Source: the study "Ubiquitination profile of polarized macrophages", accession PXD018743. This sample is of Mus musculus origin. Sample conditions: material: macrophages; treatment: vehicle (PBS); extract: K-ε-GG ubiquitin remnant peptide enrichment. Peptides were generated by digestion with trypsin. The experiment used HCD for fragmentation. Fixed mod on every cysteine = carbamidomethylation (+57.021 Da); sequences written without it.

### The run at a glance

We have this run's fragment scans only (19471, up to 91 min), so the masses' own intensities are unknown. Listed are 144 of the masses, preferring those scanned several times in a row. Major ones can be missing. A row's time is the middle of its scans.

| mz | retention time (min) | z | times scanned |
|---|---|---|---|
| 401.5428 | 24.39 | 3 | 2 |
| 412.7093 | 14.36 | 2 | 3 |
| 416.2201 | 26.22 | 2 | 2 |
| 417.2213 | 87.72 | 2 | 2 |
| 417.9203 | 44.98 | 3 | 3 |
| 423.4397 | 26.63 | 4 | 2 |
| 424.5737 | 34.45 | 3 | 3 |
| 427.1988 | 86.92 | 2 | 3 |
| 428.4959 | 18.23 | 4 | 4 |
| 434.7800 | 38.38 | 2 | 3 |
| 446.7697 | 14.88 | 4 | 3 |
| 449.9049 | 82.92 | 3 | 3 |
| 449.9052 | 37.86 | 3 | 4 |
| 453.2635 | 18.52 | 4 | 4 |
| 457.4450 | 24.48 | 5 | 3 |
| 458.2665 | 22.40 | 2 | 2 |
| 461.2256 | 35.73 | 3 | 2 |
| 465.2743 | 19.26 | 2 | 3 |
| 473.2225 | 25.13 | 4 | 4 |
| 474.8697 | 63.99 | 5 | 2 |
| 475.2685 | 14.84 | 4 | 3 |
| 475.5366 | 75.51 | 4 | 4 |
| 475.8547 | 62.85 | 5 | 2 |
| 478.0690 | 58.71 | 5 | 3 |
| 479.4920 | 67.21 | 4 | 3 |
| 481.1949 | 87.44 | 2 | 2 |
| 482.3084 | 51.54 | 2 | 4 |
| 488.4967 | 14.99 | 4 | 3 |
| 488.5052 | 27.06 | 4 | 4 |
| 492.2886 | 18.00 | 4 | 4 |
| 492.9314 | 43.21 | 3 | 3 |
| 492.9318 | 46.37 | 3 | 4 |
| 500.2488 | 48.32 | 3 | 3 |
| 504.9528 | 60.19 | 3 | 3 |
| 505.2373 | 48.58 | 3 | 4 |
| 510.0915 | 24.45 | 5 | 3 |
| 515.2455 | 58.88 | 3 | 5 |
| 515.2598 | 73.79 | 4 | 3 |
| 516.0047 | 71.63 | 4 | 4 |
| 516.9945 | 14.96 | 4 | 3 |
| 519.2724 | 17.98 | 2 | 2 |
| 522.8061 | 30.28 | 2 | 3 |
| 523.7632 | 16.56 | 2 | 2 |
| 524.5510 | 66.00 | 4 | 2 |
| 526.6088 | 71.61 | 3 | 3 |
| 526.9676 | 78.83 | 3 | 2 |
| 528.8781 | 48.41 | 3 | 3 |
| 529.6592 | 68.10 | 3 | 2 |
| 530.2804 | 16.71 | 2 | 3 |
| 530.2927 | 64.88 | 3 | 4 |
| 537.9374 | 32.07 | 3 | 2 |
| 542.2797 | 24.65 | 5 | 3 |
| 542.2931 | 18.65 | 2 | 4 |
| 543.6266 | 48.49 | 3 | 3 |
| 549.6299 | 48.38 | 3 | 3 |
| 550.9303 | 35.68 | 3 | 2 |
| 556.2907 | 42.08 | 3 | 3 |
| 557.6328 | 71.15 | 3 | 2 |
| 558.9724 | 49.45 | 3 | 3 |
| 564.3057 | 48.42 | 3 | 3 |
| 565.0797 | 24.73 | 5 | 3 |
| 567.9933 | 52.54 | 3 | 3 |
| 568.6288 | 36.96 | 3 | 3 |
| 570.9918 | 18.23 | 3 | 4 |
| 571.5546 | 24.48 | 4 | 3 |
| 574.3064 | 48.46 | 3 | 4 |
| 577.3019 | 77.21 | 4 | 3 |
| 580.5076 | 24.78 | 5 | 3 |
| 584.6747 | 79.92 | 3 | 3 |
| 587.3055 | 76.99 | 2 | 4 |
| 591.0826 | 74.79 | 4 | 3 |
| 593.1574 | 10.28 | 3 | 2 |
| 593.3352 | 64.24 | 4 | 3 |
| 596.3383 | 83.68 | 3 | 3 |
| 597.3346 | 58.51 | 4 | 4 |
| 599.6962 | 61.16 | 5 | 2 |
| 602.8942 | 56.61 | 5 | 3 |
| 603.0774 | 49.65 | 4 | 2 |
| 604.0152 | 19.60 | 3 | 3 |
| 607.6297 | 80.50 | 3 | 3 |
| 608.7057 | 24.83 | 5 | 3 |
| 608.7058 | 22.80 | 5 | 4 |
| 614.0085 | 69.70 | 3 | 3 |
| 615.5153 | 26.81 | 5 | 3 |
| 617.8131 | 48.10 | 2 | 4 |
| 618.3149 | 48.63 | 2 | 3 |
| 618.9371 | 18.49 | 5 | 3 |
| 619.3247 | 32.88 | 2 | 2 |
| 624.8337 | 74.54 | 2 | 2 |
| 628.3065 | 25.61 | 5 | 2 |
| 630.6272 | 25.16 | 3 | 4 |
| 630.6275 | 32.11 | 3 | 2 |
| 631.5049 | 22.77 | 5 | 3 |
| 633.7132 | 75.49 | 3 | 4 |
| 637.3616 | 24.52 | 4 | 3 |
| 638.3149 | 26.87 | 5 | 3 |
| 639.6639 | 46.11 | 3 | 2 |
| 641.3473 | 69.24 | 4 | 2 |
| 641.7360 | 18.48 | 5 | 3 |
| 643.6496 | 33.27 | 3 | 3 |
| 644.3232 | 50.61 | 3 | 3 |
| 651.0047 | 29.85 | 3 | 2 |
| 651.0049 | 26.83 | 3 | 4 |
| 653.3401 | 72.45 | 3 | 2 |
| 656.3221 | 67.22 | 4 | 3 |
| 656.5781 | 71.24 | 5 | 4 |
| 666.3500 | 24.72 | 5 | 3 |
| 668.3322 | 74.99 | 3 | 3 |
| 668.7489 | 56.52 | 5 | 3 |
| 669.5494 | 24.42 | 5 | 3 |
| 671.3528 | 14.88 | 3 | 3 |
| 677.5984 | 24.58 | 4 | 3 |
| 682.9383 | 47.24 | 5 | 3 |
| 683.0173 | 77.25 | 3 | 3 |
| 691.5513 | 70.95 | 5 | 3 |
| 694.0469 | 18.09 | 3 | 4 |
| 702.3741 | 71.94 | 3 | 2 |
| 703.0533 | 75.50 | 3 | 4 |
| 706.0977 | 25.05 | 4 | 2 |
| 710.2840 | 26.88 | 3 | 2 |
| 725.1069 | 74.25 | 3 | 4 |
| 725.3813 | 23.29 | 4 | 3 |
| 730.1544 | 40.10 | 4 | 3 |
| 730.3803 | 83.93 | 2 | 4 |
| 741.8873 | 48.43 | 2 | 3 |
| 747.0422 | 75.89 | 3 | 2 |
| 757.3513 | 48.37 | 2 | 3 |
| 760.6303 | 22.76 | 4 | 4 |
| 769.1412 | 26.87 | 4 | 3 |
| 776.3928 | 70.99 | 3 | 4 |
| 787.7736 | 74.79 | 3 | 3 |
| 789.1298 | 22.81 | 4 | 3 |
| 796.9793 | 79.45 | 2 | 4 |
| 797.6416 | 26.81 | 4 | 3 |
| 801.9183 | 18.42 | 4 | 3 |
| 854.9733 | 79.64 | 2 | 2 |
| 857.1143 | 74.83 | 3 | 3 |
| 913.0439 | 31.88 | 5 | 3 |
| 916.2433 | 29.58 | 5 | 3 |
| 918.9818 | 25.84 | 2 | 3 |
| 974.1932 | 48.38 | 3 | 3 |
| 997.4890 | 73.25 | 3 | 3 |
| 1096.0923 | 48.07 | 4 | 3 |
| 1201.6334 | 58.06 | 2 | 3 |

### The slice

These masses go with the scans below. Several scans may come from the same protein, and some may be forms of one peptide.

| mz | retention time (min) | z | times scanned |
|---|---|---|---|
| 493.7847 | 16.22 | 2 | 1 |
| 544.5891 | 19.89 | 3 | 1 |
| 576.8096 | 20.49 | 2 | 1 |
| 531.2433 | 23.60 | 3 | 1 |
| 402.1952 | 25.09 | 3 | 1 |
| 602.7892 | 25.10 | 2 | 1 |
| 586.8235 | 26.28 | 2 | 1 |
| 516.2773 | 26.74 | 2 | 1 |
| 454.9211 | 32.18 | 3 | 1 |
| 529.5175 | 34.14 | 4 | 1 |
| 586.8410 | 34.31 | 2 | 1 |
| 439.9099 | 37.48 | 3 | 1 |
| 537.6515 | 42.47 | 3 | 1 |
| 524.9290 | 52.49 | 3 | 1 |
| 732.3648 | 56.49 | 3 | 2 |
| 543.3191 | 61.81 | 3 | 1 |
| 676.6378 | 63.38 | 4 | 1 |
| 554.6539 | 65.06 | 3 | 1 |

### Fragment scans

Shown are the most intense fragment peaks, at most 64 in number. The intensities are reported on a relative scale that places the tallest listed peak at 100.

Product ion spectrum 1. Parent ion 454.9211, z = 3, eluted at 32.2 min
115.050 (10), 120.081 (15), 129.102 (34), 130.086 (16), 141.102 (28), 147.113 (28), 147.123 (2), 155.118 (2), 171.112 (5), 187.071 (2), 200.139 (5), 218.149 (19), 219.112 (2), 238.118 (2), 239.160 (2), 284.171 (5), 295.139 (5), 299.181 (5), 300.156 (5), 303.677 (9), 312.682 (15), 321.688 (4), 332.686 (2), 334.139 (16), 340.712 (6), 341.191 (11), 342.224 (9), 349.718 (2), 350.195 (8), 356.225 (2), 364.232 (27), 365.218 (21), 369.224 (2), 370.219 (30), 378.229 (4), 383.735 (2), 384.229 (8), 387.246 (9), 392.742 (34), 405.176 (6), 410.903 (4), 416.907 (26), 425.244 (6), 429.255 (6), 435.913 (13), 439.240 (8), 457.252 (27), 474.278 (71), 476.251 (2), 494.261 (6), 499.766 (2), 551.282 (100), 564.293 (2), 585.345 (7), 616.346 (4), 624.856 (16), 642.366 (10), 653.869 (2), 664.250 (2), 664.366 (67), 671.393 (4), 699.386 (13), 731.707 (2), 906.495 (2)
Explained peaks:
y(1): 147.113
y(2): 218.149
y(3): 365.218
y(4): 494.261
y(5): 551.282
y(6): 664.366
y(6)++: 332.686
y(7): 906.495
b(3): 299.181
b(4): 370.219
b(5): 457.252
b(6): 699.386
b(6)++: 350.195
b(9)++: 499.766
y(1)-H2O: 129.102
y(1)-NH3: 130.086
y(2)-H2O: 200.139
y(4)-H2O: 476.251
b(5)-H2O: 439.240
b(6)-H2O++: 341.191
a(4): 342.224
a(5): 429.255
a(6): 671.393
LG internal: 171.112
GE internal: 187.071
FA internal: 219.112
LGE internal: 300.156
GEF internal: 334.139
GEFA internal: 405.176
Imm-F: 120.081
Potential peptides:
1) RAAASK[GG]LGEFAK (confidence 99%)
Source protein: Serine/threonine-protein phosphatase 2A 65 kDa regulatory subunit A beta isoform (Ppp2r1b, Q7TNP2) (or a close relative)

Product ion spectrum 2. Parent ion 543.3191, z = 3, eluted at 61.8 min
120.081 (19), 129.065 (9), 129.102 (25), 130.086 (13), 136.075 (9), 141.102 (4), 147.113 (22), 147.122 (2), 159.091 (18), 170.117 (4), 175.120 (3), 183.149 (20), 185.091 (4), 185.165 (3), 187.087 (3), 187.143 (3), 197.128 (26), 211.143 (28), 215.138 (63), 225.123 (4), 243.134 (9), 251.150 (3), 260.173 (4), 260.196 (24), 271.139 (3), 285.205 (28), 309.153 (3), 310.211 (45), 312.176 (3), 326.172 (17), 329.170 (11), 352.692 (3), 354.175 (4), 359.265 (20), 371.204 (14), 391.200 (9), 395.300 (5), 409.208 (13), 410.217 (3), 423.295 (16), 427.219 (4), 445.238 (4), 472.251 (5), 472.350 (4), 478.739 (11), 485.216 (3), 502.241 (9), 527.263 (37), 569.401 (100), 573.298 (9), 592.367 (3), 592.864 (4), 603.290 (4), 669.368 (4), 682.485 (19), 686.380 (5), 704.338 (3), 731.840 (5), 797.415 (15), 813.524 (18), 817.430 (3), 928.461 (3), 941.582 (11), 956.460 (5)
Explained peaks:
y(1): 147.113
y(2): 260.196
y(3): 359.265
y(4): 472.350
y(5): 569.401
y(5)++: 285.205
y(6): 682.485
y(7): 813.524
y(8): 941.582
y(9)++: 592.367
b(2): 243.134
y(1)-H2O: 129.102
y(1)-NH3: 130.086
b(2)-H2O: 225.123
b(3)-H2O: 326.172
b(4)-H2O: 427.219
b(6)-H2O: 797.415
b(7)-H2O: 928.461
a(2): 215.138
LP-CO internal: 183.149
LP internal: 211.143
PIV internal: 310.211
K[GG]Q internal: 371.204
LPIV internal: 423.295
TTK[GG] internal: 445.238
TK[GG]Q internal: 472.251
K[GG]QM internal: 502.241
TTK[GG]Q internal: 573.298
TK[GG]QM internal: 603.290
y(9)++ iso1: 592.864
Potential peptides:
1) EITTK[GG]QMLPIVLK (confidence 99%)
Source protein: Serine/threonine-protein phosphatase 2A 65 kDa regulatory subunit A beta isoform (Ppp2r1b, Q7TNP2)

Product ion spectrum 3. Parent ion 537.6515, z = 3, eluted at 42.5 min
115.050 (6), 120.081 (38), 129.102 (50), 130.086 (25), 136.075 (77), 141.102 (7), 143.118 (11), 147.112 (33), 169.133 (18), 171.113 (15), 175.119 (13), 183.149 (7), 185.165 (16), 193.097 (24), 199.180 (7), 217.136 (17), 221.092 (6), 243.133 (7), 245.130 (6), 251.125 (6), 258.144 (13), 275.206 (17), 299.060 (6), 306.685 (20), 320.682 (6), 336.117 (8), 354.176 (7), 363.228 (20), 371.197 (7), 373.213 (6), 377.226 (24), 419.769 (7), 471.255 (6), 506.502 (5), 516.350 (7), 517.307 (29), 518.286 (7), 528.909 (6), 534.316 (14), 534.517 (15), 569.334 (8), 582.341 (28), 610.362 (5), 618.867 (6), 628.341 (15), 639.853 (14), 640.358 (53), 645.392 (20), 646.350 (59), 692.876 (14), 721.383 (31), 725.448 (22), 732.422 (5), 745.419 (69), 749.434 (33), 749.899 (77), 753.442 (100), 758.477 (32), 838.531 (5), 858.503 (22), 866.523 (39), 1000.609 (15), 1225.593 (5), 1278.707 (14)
Explained peaks:
y(1): 147.112
y(3): 517.307
y(4): 646.350
y(5): 745.419
y(5)++: 373.213
y(6): 858.503
y(11)++: 749.434
b(5): 640.358
b(5)++: 320.682
b(6): 753.442
b(6)++: 377.226
b(7): 866.523
y(1)-H2O: 129.102
y(1)-NH3: 130.086
y(2)-NH3: 258.144
y(4)-H2O: 628.341
a(6): 725.448
a(7): 838.531
VEK[GG] internal: 471.255
Potential peptides:
1) ICRPLLIVEK[GG]QK (confidence 99%)
Source protein: DNA-directed RNA polymerase II subunit RPB2 (Polr2b, Q8CFI7)

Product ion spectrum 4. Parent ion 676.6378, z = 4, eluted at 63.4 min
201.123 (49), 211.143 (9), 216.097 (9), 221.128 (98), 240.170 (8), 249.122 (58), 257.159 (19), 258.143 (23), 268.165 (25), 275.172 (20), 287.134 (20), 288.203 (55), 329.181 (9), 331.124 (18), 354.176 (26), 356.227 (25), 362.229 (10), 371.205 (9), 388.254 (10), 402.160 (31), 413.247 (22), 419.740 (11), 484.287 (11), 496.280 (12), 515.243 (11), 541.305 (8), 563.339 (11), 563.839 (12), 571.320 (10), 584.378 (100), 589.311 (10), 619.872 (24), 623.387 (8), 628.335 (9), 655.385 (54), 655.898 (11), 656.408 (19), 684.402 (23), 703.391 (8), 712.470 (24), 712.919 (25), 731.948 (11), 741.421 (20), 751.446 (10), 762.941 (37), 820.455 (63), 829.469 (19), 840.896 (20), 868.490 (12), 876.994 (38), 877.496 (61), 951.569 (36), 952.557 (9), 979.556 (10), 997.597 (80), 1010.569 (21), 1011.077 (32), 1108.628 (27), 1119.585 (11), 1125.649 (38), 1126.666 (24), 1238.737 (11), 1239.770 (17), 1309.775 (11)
Explained peaks:
y(2): 275.172
y(3): 388.254
y(5): 584.378
y(6): 712.470
y(9): 997.597
y(10): 1125.649
y(10)++: 563.339
y(11): 1238.737
y(11)++: 619.872
y(12): 1309.775
y(12)++: 655.385
y(14)++: 762.941
y(15)++: 820.455
y(16)++: 876.994
y(19)++: 1010.569
b(2): 201.123
b(3): 329.181
b(4): 571.320
b(5): 684.402
b(6): 741.421
b(7)++: 419.740
b(8): 951.569
y(2)-H2O: 257.159
y(2)-NH3: 258.143
y(10)-NH3: 1108.628
y(16)-NH3++: 868.490
a(5): 656.408
PI internal: 211.143
TN internal: 216.097
IGP internal: 268.165
TNA internal: 287.134
DTN internal: 331.124
K[GG]I internal: 356.227
QK[GG] internal: 371.205
DTNA internal: 402.160
K[GG]IG internal: 413.247
LQK[GG] internal: 484.287
QK[GG]IG internal: 541.305
y(10)++ iso1: 563.839
y(16)++ iso1: 877.496
y(19)++ iso1: 1011.077
Potential peptides:
1) SLQK[GG]IGPILDTNALQGEVKPVLQK (confidence 99%)
Source protein: Serine/threonine-protein phosphatase 2A 65 kDa regulatory subunit A beta isoform (Ppp2r1b, Q7TNP2)

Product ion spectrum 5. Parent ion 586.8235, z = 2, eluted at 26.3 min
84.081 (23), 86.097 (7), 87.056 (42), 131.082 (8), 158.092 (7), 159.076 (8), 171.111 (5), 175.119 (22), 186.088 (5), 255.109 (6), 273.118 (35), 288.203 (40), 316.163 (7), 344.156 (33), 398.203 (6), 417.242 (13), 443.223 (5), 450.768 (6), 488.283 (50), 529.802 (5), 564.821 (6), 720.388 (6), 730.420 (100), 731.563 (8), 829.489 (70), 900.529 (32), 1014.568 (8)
Explained peaks:
y(1): 175.119
y(2): 288.203
y(3): 417.242
y(4): 488.283
y(5): 730.420
y(6): 829.489
y(7): 900.529
y(7)++: 450.768
y(8): 1014.568
b(2): 159.076
b(3): 273.118
b(4): 344.156
b(5): 443.223
y(1)-NH3: 158.092
b(3)-H2O: 255.109
a(2): 131.082
a(4): 316.163
AV internal: 171.111
NA internal: 186.088
Imm-L/I: 86.097
Imm-N: 87.056
Potential peptides:
1) ASNAVK[GG]AEIR (confidence 99%)
Source protein: Serine/threonine-protein phosphatase 2A 65 kDa regulatory subunit A beta isoform (Ppp2r1b, Q7TNP2)

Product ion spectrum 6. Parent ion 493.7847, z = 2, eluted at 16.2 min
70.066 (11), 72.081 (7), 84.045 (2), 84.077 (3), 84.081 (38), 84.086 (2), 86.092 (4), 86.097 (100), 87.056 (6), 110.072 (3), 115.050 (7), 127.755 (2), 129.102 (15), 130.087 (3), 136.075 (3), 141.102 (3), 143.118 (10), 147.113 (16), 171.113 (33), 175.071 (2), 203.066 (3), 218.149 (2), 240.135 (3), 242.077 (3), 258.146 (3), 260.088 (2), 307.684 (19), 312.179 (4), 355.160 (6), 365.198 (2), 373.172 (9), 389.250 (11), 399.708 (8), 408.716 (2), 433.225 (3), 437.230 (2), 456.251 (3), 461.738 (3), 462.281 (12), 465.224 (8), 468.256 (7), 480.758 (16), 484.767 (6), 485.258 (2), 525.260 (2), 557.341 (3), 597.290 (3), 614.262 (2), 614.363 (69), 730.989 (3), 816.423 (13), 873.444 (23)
Explained peaks: no ion series assigned
Potential peptides: no peptide assigned

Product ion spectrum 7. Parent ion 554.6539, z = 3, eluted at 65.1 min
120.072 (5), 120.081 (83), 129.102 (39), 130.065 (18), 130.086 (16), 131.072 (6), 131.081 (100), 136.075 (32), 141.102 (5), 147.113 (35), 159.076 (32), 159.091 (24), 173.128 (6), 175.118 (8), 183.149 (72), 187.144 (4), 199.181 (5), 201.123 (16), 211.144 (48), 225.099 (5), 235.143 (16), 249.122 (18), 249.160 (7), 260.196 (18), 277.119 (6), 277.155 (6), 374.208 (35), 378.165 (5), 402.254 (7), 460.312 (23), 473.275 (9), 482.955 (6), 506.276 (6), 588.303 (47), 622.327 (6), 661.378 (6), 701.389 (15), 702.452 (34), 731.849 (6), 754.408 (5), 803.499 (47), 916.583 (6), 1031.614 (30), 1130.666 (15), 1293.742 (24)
Explained peaks:
y(1): 147.113
y(2): 260.196
y(4): 460.312
y(5): 702.452
y(6): 803.499
y(6)++: 402.254
y(7): 916.583
y(8): 1031.614
y(9): 1130.666
y(10): 1293.742
b(2): 159.076
y(1)-H2O: 129.102
y(1)-NH3: 130.086
a(2): 131.081
TV-CO internal: 173.128
PL-CO internal: 183.149
TV internal: 201.123
PL internal: 211.144
LY-CO internal: 249.160
LY internal: 277.155
PLY internal: 374.208
YVD internal: 378.165
PLYV internal: 473.275
PLYVD internal: 588.303
PLYVDI internal: 701.389
Imm-Y: 136.075
Potential peptides:
1) SAPLYVDITK[GG]TVIK (confidence 99%)
Source protein: DNA-directed RNA polymerase II subunit RPB2 (Polr2b, Q8CFI7)

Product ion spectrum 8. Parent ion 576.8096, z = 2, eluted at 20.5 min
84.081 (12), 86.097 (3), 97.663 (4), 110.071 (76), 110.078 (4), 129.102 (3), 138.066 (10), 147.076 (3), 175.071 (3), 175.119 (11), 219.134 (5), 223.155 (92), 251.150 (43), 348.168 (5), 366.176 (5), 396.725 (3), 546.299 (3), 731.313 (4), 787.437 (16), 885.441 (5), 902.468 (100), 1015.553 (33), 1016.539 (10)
Explained peaks:
y(1): 175.119
y(3): 546.299
y(5): 787.437
y(6): 902.468
y(7): 1015.553
b(2): 251.150
b(3): 366.176
y(6)-NH3: 885.441
b(3)-H2O: 348.168
a(2): 223.155
Imm-L/I: 86.097
Imm-H: 110.071
Potential peptides:
1) HIDQLK[GG]ER (confidence 99%)
Source protein: DNA-directed RNA polymerase II subunit RPB2 (Polr2b, Q8CFI7)

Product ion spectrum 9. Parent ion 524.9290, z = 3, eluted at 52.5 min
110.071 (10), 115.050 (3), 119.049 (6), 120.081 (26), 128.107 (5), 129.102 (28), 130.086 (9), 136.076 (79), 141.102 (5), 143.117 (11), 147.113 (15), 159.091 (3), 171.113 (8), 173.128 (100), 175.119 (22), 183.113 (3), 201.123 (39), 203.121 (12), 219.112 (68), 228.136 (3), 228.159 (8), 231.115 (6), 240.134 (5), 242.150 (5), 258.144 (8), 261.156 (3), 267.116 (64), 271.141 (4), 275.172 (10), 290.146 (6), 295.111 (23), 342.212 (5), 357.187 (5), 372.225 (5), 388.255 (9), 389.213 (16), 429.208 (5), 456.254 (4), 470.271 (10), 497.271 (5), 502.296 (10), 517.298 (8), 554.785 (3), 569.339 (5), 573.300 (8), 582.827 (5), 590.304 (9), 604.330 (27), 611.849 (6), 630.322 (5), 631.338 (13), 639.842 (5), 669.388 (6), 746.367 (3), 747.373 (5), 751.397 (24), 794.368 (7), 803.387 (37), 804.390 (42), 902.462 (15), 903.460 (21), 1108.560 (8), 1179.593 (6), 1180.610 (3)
Explained peaks:
y(1): 147.113
y(2): 275.172
y(3): 388.255
y(4): 517.298
y(5): 604.330
y(6): 751.397
y(7)++: 497.271
y(8): 1108.560
y(8)++: 554.785
y(9): 1179.593
y(9)++: 590.304
y(10)++: 639.842
b(2): 295.111
y(1)-H2O: 129.102
y(1)-NH3: 130.086
y(2)-NH3: 258.144
a(2): 267.116
ADK[GG] internal: 429.208
Imm-F: 120.081
Imm-Y: 136.076
Potential peptides:
1) YMVADK[GG]FSELQK (confidence 99%)
Source protein: Serine/threonine-protein phosphatase 2A 65 kDa regulatory subunit A beta isoform (Ppp2r1b, Q7TNP2)

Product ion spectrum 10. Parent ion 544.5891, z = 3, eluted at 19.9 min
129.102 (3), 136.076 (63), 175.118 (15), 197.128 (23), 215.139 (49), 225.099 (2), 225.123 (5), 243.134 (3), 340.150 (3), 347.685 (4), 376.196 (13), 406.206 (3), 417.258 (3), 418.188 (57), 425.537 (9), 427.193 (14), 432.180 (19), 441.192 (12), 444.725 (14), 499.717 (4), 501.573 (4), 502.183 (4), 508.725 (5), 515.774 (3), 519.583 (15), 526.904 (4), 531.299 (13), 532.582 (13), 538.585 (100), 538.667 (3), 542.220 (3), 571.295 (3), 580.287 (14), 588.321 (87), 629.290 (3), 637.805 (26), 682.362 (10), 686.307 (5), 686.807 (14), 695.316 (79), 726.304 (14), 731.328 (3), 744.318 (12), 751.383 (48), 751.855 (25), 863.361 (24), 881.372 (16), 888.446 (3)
Explained peaks:
y(1): 175.118
y(2): 417.258
y(3): 531.299
y(4): 588.321
y(5): 751.383
y(5)++: 376.196
y(6): 888.446
y(6)++: 444.725
y(8)++: 580.287
y(9)++: 637.805
y(9)+++: 425.537
y(10)++: 695.316
y(11)++: 751.855
y(11)+++: 501.573
b(2): 243.134
b(5): 629.290
b(6): 744.318
b(7): 881.372
b(7)++: 441.192
y(4)-NH3: 571.295
y(10)-H2O++: 686.307
y(10)-NH3++: 686.807
b(2)-H2O: 225.123
b(3)-H2O: 340.150
b(6)-H2O: 726.304
b(7)-H2O: 863.361
b(7)-H2O++: 432.180
a(2): 215.139
parent-H2O+++: 538.585
Imm-Y: 136.076
Potential peptides:
1) ELDDRDHYGNK[GG]R (confidence 99%)
Source protein: DNA-directed RNA polymerase II subunit RPB2 (Polr2b, Q8CFI7)

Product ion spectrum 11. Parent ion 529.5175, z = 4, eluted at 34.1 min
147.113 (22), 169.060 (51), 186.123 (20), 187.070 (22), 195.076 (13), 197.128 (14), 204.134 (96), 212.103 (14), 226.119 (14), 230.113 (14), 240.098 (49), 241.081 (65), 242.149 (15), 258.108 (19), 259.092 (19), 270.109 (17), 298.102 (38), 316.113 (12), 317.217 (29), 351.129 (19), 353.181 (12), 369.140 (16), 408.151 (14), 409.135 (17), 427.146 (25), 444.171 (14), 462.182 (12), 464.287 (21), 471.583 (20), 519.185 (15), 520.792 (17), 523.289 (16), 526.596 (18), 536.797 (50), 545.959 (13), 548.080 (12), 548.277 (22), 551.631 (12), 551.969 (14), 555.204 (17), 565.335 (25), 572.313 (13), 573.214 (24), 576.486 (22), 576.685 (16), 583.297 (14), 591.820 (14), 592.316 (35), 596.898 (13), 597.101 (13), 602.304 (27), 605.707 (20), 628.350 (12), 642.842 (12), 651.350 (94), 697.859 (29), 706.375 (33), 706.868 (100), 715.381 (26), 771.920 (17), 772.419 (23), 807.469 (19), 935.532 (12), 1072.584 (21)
Explained peaks:
y(1): 147.113
y(2): 204.134
y(3): 317.217
y(4): 464.287
y(5): 565.335
y(6): 807.469
y(7): 935.532
y(8): 1072.584
y(8)++: 536.797
y(10)++: 651.350
y(11)++: 715.381
y(12)++: 771.920
b(2): 187.070
b(3): 316.113
b(5): 573.214
y(2)-H2O: 186.123
y(9)-H2O++: 591.820
y(9)-NH3++: 592.316
y(10)-NH3++: 642.842
y(11)-H2O++: 706.375
y(11)-NH3++: 706.868
b(2)-H2O: 169.060
b(3)-H2O: 298.102
b(4)-H2O: 427.146
b(5)-H2O: 555.204
QT-H2O internal: 212.103
QT internal: 230.113
EQ-H2O internal: 240.098
EE-H2O internal: 241.081
QL internal: 242.149
EQ internal: 258.108
EE internal: 259.092
GEEQ internal: 444.171
y(12)++ iso1: 772.419
Potential peptides:
1) EGEEQLQTQHQK[GG]TFIGK (confidence 99%)
Source protein: DNA-directed RNA polymerase II subunit RPB2 (Polr2b, Q8CFI7)

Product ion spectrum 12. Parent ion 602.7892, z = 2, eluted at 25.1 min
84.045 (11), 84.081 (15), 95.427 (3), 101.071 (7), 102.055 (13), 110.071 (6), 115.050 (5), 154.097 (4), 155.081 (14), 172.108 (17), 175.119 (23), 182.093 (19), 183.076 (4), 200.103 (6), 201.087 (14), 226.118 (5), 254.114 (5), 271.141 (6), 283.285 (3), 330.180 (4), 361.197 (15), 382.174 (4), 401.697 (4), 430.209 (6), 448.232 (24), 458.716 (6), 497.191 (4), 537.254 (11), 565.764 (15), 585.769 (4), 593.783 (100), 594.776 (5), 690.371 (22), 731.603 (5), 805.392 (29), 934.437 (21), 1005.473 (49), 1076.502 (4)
Explained peaks:
y(1): 175.119
y(2): 361.197
y(3): 448.232
y(4): 690.371
y(5): 805.392
y(6): 934.437
y(7): 1005.473
y(8): 1076.502
b(2): 200.103
b(3): 271.141
y(6)-H2O++: 458.716
b(2)-H2O: 182.093
b(2)-NH3: 183.076
b(3)-NH3: 254.114
b(4)-H2O: 382.174
a(1): 101.071
a(2): 172.108
parent-H2O++: 593.783
AE internal: 201.087
Imm-E-H2O: 84.045
Imm-E: 102.055
Potential peptides:
1) QAAEDK[GG]SWR (confidence 99%)
Source protein: Serine/threonine-protein phosphatase 2A 65 kDa regulatory subunit A beta isoform (Ppp2r1b, Q7TNP2) (or a close relative)

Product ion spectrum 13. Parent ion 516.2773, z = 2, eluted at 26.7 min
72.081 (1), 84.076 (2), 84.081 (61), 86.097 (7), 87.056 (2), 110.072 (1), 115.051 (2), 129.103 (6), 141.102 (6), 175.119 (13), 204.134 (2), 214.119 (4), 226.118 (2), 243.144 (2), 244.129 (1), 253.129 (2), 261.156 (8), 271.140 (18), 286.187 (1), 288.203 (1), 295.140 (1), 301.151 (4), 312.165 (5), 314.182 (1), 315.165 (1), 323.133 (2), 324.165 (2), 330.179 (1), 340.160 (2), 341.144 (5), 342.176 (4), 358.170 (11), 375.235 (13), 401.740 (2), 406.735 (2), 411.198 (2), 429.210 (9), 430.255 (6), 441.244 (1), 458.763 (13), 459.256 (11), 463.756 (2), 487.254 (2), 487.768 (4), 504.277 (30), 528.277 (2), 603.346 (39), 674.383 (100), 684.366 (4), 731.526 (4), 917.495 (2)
Explained peaks:
y(1): 175.119
y(2): 288.203
y(3): 375.235
y(4): 504.277
y(5): 603.346
y(6): 674.383
y(7)++: 458.763
b(2): 358.170
b(3): 429.210
b(4): 528.277
y(4)-NH3: 487.254
y(4)-NH3++: 244.129
b(2)-H2O: 340.160
b(2)-NH3: 341.144
b(3)-H2O: 411.198
a(2): 330.179
K[GG]A-CO internal: 286.187
K[GG]A internal: 314.182
Imm-V: 72.081
Imm-L/I: 86.097
Potential peptides:
1) DK[GG]AVESLR (confidence 99%)
Source protein: Serine/threonine-protein phosphatase 2A 65 kDa regulatory subunit A beta isoform (Ppp2r1b, Q7TNP2) (or a close relative)

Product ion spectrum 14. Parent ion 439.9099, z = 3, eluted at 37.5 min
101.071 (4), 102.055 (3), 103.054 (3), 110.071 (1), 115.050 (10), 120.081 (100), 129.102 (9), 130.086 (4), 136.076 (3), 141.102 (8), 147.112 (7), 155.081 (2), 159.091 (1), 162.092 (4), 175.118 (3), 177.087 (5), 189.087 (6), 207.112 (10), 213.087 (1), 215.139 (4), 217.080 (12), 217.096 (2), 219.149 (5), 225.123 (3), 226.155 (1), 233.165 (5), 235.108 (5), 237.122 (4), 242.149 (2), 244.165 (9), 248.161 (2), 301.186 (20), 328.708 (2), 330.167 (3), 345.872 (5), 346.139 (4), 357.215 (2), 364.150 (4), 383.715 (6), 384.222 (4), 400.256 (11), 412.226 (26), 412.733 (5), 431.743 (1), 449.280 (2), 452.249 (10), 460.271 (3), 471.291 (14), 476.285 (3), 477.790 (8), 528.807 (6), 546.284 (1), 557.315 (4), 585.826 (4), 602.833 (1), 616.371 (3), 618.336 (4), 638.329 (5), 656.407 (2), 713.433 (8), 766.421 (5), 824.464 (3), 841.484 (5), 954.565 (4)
Explained peaks:
y(1): 147.112
y(2): 244.165
y(3): 301.186
y(4): 400.256
y(5): 471.291
y(6): 713.433
y(6)++: 357.215
y(7): 841.484
y(8): 954.565
y(8)++: 477.790
y(10)++: 585.826
b(2): 235.108
b(3): 364.150
y(1)-H2O: 129.102
y(1)-NH3: 130.086
y(2)-H2O: 226.155
y(7)-NH3: 824.464
y(7)-NH3++: 412.733
b(2)-H2O: 217.096
b(3)-H2O: 346.139
a(2): 207.112
GP internal: 155.081
SE-CO internal: 189.087
SE internal: 217.080
LQ internal: 242.149
SEL internal: 330.167
Imm-Q: 101.071
Imm-E: 102.055
Imm-F: 120.081
Potential peptides:
1) FSELQK[GG]AVGPK (confidence 99%)
Source protein: Serine/threonine-protein phosphatase 2A 65 kDa regulatory subunit A beta isoform (Ppp2r1b, Q7TNP2)

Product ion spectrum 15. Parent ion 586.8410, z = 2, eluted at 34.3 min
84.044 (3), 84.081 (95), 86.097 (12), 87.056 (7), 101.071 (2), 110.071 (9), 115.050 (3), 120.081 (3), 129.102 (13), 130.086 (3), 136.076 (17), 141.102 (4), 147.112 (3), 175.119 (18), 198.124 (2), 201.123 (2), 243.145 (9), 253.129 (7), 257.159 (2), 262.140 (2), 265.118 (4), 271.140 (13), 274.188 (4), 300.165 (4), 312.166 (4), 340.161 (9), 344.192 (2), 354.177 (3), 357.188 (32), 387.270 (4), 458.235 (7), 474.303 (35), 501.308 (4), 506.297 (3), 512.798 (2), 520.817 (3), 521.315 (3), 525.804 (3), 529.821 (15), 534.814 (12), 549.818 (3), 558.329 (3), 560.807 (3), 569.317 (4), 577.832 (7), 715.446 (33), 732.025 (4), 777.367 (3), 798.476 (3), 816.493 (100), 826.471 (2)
Explained peaks:
y(1): 175.119
y(2): 274.188
y(3): 387.270
y(4): 474.303
y(6): 715.446
y(7): 816.493
y(8)++: 529.821
b(2): 357.188
b(3): 458.235
y(2)-NH3: 257.159
y(7)-H2O: 798.476
y(8)-H2O++: 520.817
b(2)-NH3: 340.161
a(1): 87.056
parent-H2O++: 577.832
IS internal: 201.123
K[GG]T internal: 344.192
Imm-Q-NH3: 84.044
Imm-L/I: 86.097
Imm-Q: 101.071
y(8)-H2O++ iso1: 521.315
Potential peptides:
1) NK[GG]TQISLVR (confidence 99%)
Source protein: DNA-directed RNA polymerase II subunit RPB2 (Polr2b, Q8CFI7)

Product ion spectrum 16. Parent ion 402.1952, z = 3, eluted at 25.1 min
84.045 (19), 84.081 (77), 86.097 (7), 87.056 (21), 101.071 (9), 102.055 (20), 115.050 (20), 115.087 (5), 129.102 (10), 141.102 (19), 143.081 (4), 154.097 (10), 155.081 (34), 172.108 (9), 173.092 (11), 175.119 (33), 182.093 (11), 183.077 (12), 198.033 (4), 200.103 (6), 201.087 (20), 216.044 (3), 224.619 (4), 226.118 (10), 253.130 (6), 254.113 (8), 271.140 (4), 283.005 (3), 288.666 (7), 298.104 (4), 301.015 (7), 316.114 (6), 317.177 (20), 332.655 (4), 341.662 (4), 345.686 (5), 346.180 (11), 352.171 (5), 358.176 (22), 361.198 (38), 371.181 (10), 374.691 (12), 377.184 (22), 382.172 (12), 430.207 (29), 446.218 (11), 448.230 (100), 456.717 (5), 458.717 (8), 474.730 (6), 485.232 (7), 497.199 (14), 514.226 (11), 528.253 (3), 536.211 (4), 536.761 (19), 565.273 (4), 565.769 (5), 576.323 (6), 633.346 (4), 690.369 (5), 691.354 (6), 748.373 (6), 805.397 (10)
Same neutral mass as scan 12, at another charge and at about the same time. Recurring here: scan 12's b(2), b(3), y(1), y(2), y(3), y(4) and y(5).
Explained peaks:
y(1): 175.119
y(2): 361.198
y(3): 448.230
y(3)++: 224.619
y(4): 690.369
y(4)++: 345.686
y(5): 805.397
b(2): 200.103
b(3): 271.140
y(6)-H2O++: 458.717
b(2)-H2O: 182.093
b(2)-NH3: 183.077
b(3)-H2O: 253.130
b(3)-NH3: 254.113
b(4)-H2O: 382.172
b(5)-H2O: 497.199
a(1): 101.071
a(2): 172.108
AED-H2O internal: 298.104
AED internal: 316.114
Imm-E-H2O: 84.045
Imm-E: 102.055
Potential peptides:
1) QAAEDK[GG]SWR (confidence 99%)
Source protein: Serine/threonine-protein phosphatase 2A 65 kDa regulatory subunit A beta isoform (Ppp2r1b, Q7TNP2) (or a close relative)

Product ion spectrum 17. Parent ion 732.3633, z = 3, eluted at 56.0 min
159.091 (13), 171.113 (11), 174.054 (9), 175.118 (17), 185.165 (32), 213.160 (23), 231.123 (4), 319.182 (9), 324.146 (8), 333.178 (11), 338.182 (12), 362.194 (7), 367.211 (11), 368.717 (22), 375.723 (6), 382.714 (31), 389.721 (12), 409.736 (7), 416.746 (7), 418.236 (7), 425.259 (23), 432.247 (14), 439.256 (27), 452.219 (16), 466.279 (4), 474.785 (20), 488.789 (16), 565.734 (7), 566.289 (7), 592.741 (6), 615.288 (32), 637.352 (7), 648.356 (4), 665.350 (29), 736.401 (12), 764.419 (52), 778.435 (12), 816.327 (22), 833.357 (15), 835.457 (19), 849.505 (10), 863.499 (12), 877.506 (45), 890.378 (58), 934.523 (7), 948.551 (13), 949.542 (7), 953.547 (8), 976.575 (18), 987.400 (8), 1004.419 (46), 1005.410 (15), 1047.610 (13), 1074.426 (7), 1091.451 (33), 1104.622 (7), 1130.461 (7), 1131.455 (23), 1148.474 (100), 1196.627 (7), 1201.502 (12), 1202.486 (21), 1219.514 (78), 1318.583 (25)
Explained peaks: no ion series assigned
Potential peptides: no confident match

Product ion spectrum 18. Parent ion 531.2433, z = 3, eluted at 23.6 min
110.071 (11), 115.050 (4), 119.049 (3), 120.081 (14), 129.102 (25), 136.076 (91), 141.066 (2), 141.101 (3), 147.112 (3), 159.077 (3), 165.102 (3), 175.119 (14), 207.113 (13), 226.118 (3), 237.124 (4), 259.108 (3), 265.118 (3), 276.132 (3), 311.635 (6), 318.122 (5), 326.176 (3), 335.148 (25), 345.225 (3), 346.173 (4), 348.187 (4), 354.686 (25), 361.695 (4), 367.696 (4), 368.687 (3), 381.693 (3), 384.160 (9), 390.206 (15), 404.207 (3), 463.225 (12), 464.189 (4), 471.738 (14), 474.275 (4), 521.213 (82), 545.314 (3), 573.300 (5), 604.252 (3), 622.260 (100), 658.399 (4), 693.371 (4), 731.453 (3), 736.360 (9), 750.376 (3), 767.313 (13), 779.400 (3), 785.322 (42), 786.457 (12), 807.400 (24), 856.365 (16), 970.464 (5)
Explained peaks:
y(1): 175.119
y(2): 335.148
y(3): 464.189
y(4): 521.213
y(5): 622.260
y(5)++: 311.635
y(6): 785.322
y(7): 856.365
b(4): 573.300
b(5): 736.360
b(5)++: 368.687
b(6): 807.400
b(6)++: 404.207
b(7): 970.464
y(2)-NH3: 318.122
y(5)-H2O: 604.252
y(6)-H2O: 767.313
y(6)-H2O++: 384.160
b(2)-H2O: 226.118
a(6): 779.400
TG-H2O internal: 141.066
TG internal: 159.077
YT-CO internal: 237.124
YT internal: 265.118
Imm-Y: 136.076
Potential peptides:
1) KDSK[GG]YAYTGECR (confidence 98%)
Source protein: DNA-directed RNA polymerase II subunit RPB2 (Polr2b, Q8CFI7)

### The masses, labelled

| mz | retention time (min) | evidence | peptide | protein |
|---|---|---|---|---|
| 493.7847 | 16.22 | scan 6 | unknown | - |
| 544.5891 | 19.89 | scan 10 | ELDDRDHYGNK[GG]R | Polr2b |
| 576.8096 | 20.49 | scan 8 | HIDQLK[GG]ER | Polr2b |
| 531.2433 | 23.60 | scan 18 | KDSK[GG]YAYTGECR | Polr2b |
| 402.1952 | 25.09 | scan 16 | QAAEDK[GG]SWR | Ppp2r1b (or a close relative) |
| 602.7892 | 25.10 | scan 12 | QAAEDK[GG]SWR | Ppp2r1b (or a close relative) |
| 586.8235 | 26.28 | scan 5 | ASNAVK[GG]AEIR | Ppp2r1b |
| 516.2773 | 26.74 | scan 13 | DK[GG]AVESLR | Ppp2r1b (or a close relative) |
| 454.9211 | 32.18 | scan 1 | RAAASK[GG]LGEFAK | Ppp2r1b (or a close relative) |
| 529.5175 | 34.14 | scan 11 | EGEEQLQTQHQK[GG]TFIGK | Polr2b |
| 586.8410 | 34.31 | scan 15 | NK[GG]TQISLVR | Polr2b |
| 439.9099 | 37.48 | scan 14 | FSELQK[GG]AVGPK | Ppp2r1b |
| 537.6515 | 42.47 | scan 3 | ICRPLLIVEK[GG]QK | Polr2b |
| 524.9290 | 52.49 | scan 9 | YMVADK[GG]FSELQK | Ppp2r1b |
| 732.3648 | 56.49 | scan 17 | unknown | - |
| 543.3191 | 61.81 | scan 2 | EITTK[GG]QMLPIVLK | Ppp2r1b |
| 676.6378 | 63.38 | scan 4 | SLQK[GG]IGPILDTNALQGEVKPVLQK | Ppp2r1b |
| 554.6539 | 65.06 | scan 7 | SAPLYVDITK[GG]TVIK | Polr2b |

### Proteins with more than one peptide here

- Scans 1, 2, 4, 5, 9, 12, 13, 14 and 16: 8 peptides of Serine/threonine-protein phosphatase 2A 65 kDa regulatory subunit A beta isoform (Ppp2r1b, Q7TNP2). These scans cover residues 118-125, 170-179, 195-206, 262-270, 273-289, 527-539 and 555-578 of its 601 residues. 3 of the peptides could also come from a close relative.
- Scans 3, 7, 8, 10, 11, 15 and 18: 7 peptides of DNA-directed RNA polymerase II subunit RPB2 (Polr2b, Q8CFI7). These scans cover residues 121-151, 211-222, 381-392, 621-632, 639-646 and 1142-1150 of its 1174 residues.